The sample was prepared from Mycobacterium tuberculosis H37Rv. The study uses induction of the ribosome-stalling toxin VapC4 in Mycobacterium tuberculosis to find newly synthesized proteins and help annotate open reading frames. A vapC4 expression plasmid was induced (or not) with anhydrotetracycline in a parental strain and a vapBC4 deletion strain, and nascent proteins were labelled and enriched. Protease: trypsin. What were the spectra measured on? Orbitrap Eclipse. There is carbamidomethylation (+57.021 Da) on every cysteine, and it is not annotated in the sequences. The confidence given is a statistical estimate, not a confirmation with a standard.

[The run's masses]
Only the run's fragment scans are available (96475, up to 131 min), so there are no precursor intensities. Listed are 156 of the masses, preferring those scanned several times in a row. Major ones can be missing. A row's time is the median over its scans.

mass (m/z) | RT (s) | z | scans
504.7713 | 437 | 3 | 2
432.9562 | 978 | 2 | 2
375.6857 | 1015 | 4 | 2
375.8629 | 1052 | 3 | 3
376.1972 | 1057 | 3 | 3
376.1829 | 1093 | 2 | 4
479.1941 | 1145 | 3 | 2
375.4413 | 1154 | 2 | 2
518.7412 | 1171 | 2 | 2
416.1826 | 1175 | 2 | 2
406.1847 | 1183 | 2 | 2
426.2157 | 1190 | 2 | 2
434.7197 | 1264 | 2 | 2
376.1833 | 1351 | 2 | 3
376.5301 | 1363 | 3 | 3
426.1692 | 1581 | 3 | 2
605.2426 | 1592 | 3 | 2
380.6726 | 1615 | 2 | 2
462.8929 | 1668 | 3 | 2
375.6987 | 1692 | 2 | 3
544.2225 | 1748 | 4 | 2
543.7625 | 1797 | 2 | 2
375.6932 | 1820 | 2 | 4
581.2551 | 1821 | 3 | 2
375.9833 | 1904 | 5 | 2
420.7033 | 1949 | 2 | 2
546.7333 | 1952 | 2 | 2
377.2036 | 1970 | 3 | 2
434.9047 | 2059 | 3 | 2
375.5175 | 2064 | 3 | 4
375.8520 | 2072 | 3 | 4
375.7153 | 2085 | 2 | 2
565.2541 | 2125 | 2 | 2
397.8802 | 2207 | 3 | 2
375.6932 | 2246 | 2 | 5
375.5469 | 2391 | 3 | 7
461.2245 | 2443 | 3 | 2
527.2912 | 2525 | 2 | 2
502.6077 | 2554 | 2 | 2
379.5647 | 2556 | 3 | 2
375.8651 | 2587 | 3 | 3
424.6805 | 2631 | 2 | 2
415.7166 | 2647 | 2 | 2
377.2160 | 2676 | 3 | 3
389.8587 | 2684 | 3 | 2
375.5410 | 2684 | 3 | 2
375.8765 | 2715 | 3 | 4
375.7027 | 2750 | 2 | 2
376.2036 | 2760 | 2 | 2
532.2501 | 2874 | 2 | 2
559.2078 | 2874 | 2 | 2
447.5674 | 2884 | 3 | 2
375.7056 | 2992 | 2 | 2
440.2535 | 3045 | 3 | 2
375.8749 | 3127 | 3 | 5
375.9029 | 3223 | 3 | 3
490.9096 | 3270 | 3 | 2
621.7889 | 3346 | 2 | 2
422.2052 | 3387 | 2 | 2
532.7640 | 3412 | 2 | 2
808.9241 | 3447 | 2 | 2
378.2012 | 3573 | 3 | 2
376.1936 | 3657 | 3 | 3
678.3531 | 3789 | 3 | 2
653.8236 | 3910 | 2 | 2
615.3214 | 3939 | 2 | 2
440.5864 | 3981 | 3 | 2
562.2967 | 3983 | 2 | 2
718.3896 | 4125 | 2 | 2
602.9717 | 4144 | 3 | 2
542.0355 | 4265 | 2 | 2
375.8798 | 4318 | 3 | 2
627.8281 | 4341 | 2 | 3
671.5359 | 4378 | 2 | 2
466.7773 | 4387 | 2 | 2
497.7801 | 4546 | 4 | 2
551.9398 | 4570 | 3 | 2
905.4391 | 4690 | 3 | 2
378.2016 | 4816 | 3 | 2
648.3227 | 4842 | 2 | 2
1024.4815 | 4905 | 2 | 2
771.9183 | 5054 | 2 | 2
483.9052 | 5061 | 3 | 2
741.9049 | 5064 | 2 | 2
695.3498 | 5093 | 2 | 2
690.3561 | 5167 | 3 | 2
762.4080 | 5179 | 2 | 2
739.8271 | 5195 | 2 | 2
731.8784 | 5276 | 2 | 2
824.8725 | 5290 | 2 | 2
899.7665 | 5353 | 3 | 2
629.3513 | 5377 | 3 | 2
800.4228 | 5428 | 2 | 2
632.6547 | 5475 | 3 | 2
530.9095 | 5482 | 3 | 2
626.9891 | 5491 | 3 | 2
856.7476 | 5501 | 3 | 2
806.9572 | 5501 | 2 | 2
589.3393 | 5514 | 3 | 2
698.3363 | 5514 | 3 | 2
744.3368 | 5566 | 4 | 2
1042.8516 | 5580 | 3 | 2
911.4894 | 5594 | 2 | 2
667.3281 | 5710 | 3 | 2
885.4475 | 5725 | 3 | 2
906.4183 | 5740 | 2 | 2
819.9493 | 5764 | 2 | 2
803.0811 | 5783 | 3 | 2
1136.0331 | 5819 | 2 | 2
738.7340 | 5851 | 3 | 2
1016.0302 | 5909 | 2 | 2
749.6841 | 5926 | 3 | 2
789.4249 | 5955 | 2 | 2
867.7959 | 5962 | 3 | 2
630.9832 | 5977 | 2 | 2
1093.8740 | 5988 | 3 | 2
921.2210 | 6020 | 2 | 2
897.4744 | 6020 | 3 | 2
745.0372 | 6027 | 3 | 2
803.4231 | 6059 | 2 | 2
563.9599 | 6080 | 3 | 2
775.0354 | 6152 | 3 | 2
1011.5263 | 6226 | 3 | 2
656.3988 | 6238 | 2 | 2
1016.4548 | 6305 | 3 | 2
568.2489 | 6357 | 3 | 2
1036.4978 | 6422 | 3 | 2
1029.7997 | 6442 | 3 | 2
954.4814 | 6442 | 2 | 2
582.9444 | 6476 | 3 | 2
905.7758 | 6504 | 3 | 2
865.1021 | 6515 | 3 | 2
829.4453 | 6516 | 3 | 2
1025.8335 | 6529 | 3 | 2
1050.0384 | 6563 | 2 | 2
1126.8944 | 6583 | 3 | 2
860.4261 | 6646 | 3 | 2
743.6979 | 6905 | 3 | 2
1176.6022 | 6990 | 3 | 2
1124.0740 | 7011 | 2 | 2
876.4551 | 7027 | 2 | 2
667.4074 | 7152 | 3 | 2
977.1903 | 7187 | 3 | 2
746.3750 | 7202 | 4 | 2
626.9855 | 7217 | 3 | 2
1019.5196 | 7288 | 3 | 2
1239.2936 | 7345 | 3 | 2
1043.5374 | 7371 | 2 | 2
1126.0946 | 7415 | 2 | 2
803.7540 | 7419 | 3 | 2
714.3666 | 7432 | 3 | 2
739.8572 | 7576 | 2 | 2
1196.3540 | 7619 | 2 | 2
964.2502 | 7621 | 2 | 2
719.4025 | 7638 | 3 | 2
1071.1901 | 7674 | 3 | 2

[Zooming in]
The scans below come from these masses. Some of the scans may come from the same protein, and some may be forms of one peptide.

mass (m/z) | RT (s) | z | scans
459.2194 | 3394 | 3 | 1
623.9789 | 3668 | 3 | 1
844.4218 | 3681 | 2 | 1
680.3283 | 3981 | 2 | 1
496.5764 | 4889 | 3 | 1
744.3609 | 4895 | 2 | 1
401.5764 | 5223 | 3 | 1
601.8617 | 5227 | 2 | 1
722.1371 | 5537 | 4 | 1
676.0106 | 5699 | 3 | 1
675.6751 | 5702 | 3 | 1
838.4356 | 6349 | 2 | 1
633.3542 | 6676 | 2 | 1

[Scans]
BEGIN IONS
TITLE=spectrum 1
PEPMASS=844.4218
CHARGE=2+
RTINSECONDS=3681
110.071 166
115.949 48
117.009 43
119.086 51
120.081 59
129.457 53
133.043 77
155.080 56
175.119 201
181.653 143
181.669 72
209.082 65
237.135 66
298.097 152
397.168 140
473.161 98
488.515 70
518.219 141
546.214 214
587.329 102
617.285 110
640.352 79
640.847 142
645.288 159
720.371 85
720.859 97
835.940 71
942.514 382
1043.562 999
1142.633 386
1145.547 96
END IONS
Fragment annotation: imm(H) (110.071), imm(F) (120.081), imm(C(cam)) (133.043), y1 (175.119), internal-HV (237.135), internal-CH (298.097), internal-CHV (397.168), a4 (518.219), b4 (546.214), y5 (587.329), a5 (617.285), y13++ (640.352), b5 (645.288), y14++ (720.371), y10 (942.514), y11 (1043.562), y12 (1142.633)
Proposed peptides:
  TFCHVTGGGLAGNLQR	fairly confident
Source protein: Phosphoribosylformylglycinamidine cyclo-ligase (purM, I6Y4V6)

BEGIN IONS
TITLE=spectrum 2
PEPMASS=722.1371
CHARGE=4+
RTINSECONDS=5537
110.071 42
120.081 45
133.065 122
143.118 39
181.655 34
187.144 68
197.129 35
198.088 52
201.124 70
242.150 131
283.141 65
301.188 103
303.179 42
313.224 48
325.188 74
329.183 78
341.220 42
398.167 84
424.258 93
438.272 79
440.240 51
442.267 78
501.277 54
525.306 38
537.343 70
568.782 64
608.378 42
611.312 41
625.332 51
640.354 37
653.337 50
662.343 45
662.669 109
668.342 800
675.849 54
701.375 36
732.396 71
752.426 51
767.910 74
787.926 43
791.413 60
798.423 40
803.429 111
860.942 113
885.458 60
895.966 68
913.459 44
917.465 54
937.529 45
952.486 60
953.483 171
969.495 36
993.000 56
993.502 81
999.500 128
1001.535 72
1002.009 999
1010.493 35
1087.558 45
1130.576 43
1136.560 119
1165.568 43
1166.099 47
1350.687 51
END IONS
Fragment annotation: imm(H) (110.071), internal-VT (201.124), b3 (242.150), internal-PGQ (283.141), y3 (303.179), a4 (313.224), internal-GIPG (325.188), internal-IASG (329.183), b4 (341.220), internal-PGQD (398.167), b5-H2O (424.258), y4 (440.240), b5 (442.267), b6-H2O (537.343), y11++ (568.782), b7-H2O (608.378), y6 (640.354), y20+++ (668.342), y13++ (675.849), y14++ (732.396), b9-H2O (752.426), y15++ (767.910), y8 (798.423), y16++ (803.429), y17++ (860.942), y9 (885.458), y19++ (953.483), y20-H2O++ (993.000), y20-NH3++ (993.502), y10 (999.500), y20++ (1002.009), y23++ (1130.576), y11 (1136.560), y24++ (1166.099), y13 (1350.687)
Proposed peptides:
  AGLVTIASGIPGQDAALTLHNSSASLHGAR	confident
Source protein: Putative quercetin 2,3-dioxygenase Rv0181c (Rv0181c, P9WI85)

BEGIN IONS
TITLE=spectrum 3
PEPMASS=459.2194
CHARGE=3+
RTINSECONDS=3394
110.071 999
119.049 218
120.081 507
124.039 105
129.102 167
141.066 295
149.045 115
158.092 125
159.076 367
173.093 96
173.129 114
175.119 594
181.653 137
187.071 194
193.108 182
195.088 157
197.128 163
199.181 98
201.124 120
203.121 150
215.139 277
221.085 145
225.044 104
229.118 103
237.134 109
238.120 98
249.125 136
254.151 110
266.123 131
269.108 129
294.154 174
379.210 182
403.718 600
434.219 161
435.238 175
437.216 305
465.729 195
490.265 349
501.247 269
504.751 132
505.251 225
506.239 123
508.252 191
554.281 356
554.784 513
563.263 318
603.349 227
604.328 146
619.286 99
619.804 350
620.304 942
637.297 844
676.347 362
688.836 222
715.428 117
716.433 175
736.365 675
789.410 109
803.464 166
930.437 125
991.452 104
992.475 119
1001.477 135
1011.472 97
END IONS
Fragment annotation: imm(H) (110.071), imm(F) (120.081), y1-NH3 (158.092), y1 (175.119), internal-AGH (266.123), internal-GHV (294.154), y3 (379.210), y7++ (437.216), y8++ (465.729), y9++ (501.247), y4 (508.252), y5-H2O (619.286), y5 (637.297), y6 (736.365), y8 (930.437), y9 (1001.477)
Proposed peptides:
  M(ox)NLAGHVEEFGR	confident
Source protein: Phosphoribosylformylglycinamidine cyclo-ligase (purM, I6Y4V6)

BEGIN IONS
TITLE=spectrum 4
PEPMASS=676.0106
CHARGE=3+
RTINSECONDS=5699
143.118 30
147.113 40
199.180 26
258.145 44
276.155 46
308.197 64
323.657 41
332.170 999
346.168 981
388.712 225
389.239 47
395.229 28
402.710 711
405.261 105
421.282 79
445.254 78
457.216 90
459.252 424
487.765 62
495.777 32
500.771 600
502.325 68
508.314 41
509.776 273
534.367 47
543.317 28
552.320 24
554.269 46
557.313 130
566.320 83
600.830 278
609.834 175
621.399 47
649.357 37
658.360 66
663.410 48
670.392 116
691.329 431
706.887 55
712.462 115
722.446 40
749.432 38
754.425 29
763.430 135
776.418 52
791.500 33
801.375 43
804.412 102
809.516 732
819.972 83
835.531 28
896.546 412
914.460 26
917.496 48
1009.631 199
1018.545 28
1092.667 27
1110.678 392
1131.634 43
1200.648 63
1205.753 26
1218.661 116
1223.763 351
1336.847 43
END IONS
Fragment annotation: a2 (143.118), y1 (147.113), y6 (801.375), y7 (914.460)
Proposed peptides:
  GLTANEPSEVLIWEMHAK selected as M+1	doubtful
Source protein: Putative quercetin 2,3-dioxygenase Rv0181c (Rv0181c, P9WI85), if the peptide is right

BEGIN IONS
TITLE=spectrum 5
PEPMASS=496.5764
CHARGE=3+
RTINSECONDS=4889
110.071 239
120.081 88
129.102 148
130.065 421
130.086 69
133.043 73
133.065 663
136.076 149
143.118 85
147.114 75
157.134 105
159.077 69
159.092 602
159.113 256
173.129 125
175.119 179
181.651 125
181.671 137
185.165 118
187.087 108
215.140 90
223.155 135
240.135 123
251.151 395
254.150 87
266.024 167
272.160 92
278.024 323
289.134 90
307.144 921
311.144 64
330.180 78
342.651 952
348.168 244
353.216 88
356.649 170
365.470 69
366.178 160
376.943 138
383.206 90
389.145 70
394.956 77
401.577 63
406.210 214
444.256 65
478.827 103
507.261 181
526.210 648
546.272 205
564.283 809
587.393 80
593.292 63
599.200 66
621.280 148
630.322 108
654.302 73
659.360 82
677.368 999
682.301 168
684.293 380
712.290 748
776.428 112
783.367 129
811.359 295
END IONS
Fragment annotation: imm(H) (110.071), y1-H2O (129.102), y1-NH3 (130.086), imm(C(cam)) (133.043), y1 (147.114), internal-GT (159.077), imm(W) (159.092), a2 (223.155), b2 (251.151), internal-LGT-H2O (254.150), internal-LGT (272.160), y2-H2O (289.134), y2 (307.144), y6-H2O++ (330.180), b3-H2O (348.168), b5++ (356.649), b3 (366.178), y3 (406.210), y4 (507.261), b4 (526.210), y5-H2O (546.272), y5 (564.283), y6-H2O (659.360), y6 (677.368), a5 (684.293), b5 (712.290), y7 (776.428), a6 (783.367), b6 (811.359)
Proposed peptides:
  HLDCWVLGTVCK	confident
Source protein: Phosphoribosylformylglycinamidine cyclo-ligase (purM, I6Y4V6)

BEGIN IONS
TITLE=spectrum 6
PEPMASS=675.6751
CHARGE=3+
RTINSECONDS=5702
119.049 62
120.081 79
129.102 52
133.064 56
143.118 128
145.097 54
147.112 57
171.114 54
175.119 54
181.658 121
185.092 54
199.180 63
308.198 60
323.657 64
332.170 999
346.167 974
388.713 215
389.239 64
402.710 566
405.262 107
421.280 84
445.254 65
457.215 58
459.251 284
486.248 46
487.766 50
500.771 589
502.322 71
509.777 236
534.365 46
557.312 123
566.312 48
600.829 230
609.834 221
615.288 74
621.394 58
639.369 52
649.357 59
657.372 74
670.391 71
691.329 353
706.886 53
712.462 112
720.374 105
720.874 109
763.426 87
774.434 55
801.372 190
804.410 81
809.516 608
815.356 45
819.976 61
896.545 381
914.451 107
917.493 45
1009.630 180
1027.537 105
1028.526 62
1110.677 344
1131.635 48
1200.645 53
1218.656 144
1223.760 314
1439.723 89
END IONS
Fragment annotation: y1-H2O (129.102), a2 (143.118), y1 (147.112), b2 (171.114), y4 (486.248), y5 (615.288), y12++ (720.374), y12++ iso1 (720.874), y6 (801.372), y7 (914.451), y8 (1027.537), y12 (1439.723)
Proposed peptides:
  GLTANEPSEVLIWEMHAK	fairly confident
Source protein: Putative quercetin 2,3-dioxygenase Rv0181c (Rv0181c, P9WI85)
Apparently also in the isolation window: GRENPHILTLSPPILLEK, charge 3, m/z 676.39; its peaks: y3 (389.239), b4 (457.215), y4 (502.322), b6 (691.329), y6 (712.462), b7 (804.410), y7 (809.516), y8 (896.545), b8 (917.493), y9 (1009.630), y10 (1110.677), b11 (1218.656), y11 (1223.760)

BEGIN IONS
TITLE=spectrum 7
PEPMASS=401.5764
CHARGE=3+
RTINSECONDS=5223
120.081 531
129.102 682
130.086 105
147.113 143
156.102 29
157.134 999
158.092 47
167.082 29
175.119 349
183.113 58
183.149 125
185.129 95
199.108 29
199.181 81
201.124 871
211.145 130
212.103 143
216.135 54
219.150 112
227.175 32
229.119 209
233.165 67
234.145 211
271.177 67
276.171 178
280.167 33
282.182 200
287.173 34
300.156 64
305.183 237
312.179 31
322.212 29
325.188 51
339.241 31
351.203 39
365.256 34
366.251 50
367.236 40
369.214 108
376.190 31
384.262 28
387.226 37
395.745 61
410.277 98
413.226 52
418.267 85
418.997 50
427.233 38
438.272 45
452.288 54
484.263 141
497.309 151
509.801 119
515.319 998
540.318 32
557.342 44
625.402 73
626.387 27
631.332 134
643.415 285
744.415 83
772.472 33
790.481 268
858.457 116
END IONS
Fragment annotation: imm(F) (120.081), y1-H2O (129.102), y1-NH3 (130.086), y1 (147.113), a2 (157.134), internal-PL-CO (183.149), b2 (185.129), y4-NH3++ (201.124), internal-PL (211.145), y2-H2O (216.135), internal-ID (229.119), y2 (234.145), internal-FK (276.171), internal-PLA (282.182), y3-H2O (287.173), b3 (300.156), y3 (305.183), y6++ (322.212), internal-KPL (339.241), internal-PLAS (369.214), internal-DLF (376.190), y7++ (395.745), internal-KPLA (410.277), y4 (418.267), y8++ (452.288), y5-H2O (497.309), y9++ (509.801), y5 (515.319), y10-H2O++ (557.342), y6-H2O (625.402), y6-NH3 (626.387), y6 (643.415), y7-H2O (772.472), y7 (790.481)
Proposed peptides:
  AIDLFKPLASK	confident
Source protein: Phosphoribosylformylglycinamidine cyclo-ligase (purM, I6Y4V6)
Apparently also in the isolation window: VFPNLFATHR, charge 3, m/z 401.22; its peaks: y1 (175.119), y2 (312.179), y3 (413.226), y4 (484.263), y5 (631.332), y6 (744.415), y7 (858.457)

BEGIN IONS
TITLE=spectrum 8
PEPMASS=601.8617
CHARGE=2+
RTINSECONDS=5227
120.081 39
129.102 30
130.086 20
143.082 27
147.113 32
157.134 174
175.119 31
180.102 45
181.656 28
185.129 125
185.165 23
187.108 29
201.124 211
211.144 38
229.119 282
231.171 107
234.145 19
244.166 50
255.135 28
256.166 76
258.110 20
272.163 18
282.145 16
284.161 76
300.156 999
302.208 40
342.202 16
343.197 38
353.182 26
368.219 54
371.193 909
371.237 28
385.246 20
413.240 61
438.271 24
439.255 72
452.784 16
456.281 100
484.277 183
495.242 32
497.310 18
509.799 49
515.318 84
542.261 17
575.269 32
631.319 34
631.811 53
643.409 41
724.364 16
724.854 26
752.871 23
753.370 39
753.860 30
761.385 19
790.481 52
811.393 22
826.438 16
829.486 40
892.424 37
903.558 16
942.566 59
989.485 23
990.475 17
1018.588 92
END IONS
Same neutral mass as scan 7, at another charge and at about the same time. The peaks in common include scan 7's b2, b3, y1, y2, y5, y6, y7 and y9++.
Fragment annotation: imm(F) (120.081), y1-H2O (129.102), y1-NH3 (130.086), y1 (147.113), a2 (157.134), b2 (185.129), y2 (234.145), a3 (272.163), b3-H2O (282.145), b3 (300.156), internal-IDL (342.202), a4 (385.246), b4 (413.240), y5-H2O (497.310), y9++ (509.799), y5 (515.318), y6 (643.409), y7 (790.481), y8 (903.558), y9 (1018.588)
Proposed peptides:
  AIDLFKPLASK	confident
Source protein: Phosphoribosylformylglycinamidine cyclo-ligase (purM, I6Y4V6)

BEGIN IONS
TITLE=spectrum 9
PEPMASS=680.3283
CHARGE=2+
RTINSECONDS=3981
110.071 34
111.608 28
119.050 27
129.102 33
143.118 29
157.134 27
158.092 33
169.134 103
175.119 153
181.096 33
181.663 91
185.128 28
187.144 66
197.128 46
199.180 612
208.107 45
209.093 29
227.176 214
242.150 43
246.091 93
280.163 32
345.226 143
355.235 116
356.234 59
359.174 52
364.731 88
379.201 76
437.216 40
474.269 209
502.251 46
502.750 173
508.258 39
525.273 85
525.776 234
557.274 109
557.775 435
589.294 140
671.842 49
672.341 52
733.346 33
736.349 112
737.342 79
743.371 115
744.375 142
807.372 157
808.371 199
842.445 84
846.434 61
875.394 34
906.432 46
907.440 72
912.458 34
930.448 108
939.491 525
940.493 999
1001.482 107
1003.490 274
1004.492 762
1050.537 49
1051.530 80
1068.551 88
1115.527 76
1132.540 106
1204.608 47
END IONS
Against scan 3, this peptide measures about 15.99 Da lighter. Shared peaks include scan 3's y1, y3, y4, y6, y7++, y8 and y9.
Fragment annotation: imm(H) (110.071), y1-NH3 (158.092), y1 (175.119), b2 (246.091), b3 (359.174), y3 (379.201), y7++ (437.216), y4 (508.258), y10++ (557.775), y6 (736.349), y8 (930.448), y9 (1001.482)
Proposed peptides:
  MNLAGHVEEFGR	confident
Source protein: Phosphoribosylformylglycinamidine cyclo-ligase (purM, I6Y4V6)
Apparently also in the isolation window: LIQPVAM(ox)DEGLR, charge 2, m/z 679.36; its peaks: b2 (227.176), y3 (345.226), b3 (355.235), y4 (474.269), y5 (589.294), y7 (807.372), y8 (906.432), y9 (1003.490)

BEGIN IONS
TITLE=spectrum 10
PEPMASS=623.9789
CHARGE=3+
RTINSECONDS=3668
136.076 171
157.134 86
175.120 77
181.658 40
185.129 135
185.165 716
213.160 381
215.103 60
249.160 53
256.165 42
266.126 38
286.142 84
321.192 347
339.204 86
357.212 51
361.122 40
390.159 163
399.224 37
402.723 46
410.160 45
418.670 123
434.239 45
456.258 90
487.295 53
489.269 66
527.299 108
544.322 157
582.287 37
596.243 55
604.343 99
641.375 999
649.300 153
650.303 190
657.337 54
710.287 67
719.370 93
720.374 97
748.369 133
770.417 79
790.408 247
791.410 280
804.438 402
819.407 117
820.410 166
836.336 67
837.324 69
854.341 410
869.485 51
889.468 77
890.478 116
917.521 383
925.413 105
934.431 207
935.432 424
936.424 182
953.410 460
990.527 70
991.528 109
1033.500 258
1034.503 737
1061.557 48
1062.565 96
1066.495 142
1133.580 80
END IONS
Fragment annotation: imm(Y) (136.076), y1 (175.120), internal-VI-CO (185.165), internal-VI (213.160), b2 (266.126), y6++ (321.192), internal-PGLA (339.204), b8-H2O++ (390.159), y7++ (402.723), b9-H2O++ (418.670), y5-NH3 (527.299), y5 (544.322), b6 (596.243), y6 (641.375), b7 (710.287), y7 (804.438), b9-H2O (836.336), b9 (854.341), y8 (917.521), a10 (925.413), b10 (953.410), b11 (1066.495)
Proposed peptides:
  HQDSAGNSGVIYPGLAQR	confident
Source protein: Putative quercetin 2,3-dioxygenase Rv0181c (Rv0181c, P9WI85)
Apparently also in the isolation window: LAATVADAVSTAR, charge 2, m/z 623.34; its peaks: b2 (185.129), b3 (256.165), b4 (357.212), y4 (434.239), y6 (604.343), y7 (719.370), y8 (790.408), y10 (990.527), y11 (1061.557)

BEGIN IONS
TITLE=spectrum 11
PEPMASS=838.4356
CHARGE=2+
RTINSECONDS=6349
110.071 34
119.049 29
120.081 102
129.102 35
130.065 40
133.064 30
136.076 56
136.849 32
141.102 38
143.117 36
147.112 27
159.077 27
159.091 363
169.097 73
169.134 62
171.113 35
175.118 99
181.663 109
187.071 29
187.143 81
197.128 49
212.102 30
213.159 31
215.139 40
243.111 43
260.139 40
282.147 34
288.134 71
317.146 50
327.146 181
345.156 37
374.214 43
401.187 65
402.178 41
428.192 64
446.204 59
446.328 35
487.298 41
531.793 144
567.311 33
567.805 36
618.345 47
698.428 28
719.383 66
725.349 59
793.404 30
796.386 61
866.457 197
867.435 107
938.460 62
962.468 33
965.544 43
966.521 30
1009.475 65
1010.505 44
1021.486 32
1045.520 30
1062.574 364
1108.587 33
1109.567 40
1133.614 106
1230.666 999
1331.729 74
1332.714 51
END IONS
Fragment annotation: imm(F) (120.081), internal-PA-CO (141.102), b2 (159.077), imm(W) (159.091), internal-PA (169.097), internal-PV-CO (169.134), y1 (175.118), internal-PV (197.128), internal-TW-CO (260.139), internal-TW (288.134), b3-H2O (327.146), b3 (345.156), y3 (374.214), b4-H2O (428.192), b4 (446.204), y4 (487.298), y9++ (531.793), y10++ (567.311), y5 (618.345), y6 (719.383), y7 (866.457), y9 (1062.574), y10 (1133.614), y11 (1230.666), y12 (1331.729)
Proposed peptides:
  GTWTPAPVFTMIAQR	confident
Source protein: Phosphoribosylformylglycinamidine cyclo-ligase (purM, I6Y4V6)

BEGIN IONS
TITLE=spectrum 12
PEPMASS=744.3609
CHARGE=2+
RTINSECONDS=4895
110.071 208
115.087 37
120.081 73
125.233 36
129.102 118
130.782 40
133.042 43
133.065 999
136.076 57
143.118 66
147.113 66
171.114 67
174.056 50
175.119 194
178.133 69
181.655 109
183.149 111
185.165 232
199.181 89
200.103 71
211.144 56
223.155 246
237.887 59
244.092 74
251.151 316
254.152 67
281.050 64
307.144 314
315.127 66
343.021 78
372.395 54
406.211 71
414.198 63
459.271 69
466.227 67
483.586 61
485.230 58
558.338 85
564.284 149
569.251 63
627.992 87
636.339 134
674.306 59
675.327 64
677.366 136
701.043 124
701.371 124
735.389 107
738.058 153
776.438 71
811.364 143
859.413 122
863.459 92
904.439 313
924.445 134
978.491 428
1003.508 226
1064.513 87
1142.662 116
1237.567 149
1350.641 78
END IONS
The same neutral mass as scan 5, in a different charge state and at about the same time. Shared peaks include scan 5's b2, b6, y1, y2, y3, y5, y6 and y7.
Fragment annotation: imm(H) (110.071), y1-H2O (129.102), imm(C(cam)) (133.042), y1 (147.113), a2 (223.155), b2 (251.151), y2 (307.144), y3 (406.211), y5 (564.284), y6 (677.366), y7 (776.438), b6 (811.364), b7 (924.445), b9-H2O (1064.513), y10 (1237.567), y11 (1350.641)
Proposed peptides:
  HLDCWVLGTVCK	confident
Source protein: Phosphoribosylformylglycinamidine cyclo-ligase (purM, I6Y4V6)

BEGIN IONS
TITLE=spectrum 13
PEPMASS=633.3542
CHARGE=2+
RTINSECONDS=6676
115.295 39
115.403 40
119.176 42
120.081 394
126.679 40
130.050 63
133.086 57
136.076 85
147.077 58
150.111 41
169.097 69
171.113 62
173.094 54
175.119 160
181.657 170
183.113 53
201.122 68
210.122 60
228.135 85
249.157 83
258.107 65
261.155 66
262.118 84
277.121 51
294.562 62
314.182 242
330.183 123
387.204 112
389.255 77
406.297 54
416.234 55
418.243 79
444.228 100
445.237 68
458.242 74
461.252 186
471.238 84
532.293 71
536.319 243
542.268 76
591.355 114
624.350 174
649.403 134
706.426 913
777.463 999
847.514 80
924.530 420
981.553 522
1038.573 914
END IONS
Fragment annotation: imm(F) (120.081), internal-GL (171.113), y1 (175.119), b3-H2O (210.122), b3 (228.135), internal-GGF (262.118), y3 (389.255), b6-H2O (471.238), y4 (536.319), b7-H2O (542.268), prec-H2O++ (624.350), y5 (649.403), y6 (706.426), y7 (777.463), y8 (924.530), y9 (981.553), y10 (1038.573)
Proposed peptides:
  GGLGGFAGLFTLR	confident
Source protein: Phosphoribosylformylglycinamidine cyclo-ligase (purM, I6Y4V6)

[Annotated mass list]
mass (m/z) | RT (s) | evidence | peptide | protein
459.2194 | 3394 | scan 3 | M(ox)NLAGHVEEFGR | purM
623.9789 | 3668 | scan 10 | HQDSAGNSGVIYPGLAQR | Rv0181c
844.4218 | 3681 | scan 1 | TFCHVTGGGLAGNLQR | purM
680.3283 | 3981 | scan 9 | MNLAGHVEEFGR | purM
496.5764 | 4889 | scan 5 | HLDCWVLGTVCK | purM
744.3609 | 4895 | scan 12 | HLDCWVLGTVCK | purM
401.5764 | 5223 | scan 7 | AIDLFKPLASK | purM
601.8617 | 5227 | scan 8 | AIDLFKPLASK | purM
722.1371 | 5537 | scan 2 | AGLVTIASGIPGQDAALTLHNSSASLHGAR | Rv0181c
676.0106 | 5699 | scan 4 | GLTANEPSEVLIWEMHAK selected as M+1 (only a guess) | Rv0181c, if the peptide is right
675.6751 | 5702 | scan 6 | GLTANEPSEVLIWEMHAK | Rv0181c
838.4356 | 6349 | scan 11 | GTWTPAPVFTMIAQR | purM
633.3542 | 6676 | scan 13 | GGLGGFAGLFTLR | purM

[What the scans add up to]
- Scans 1, 3, 5, 7, 8, 9, 11, 12 and 13: 6 peptides of Phosphoribosylformylglycinamidine cyclo-ligase (purM, I6Y4V6). These scans cover residues 32-42, 50-62, 217-228, 256-271, 284-298 and 336-347 of its 364 residues.
- Scans 2, 6 and 10: 3 peptides of Putative quercetin 2,3-dioxygenase Rv0181c (Rv0181c, P9WI85). These scans cover residues 78-95, 145-174 and 221-238 of its 244 residues. Scan 4 may belong here too.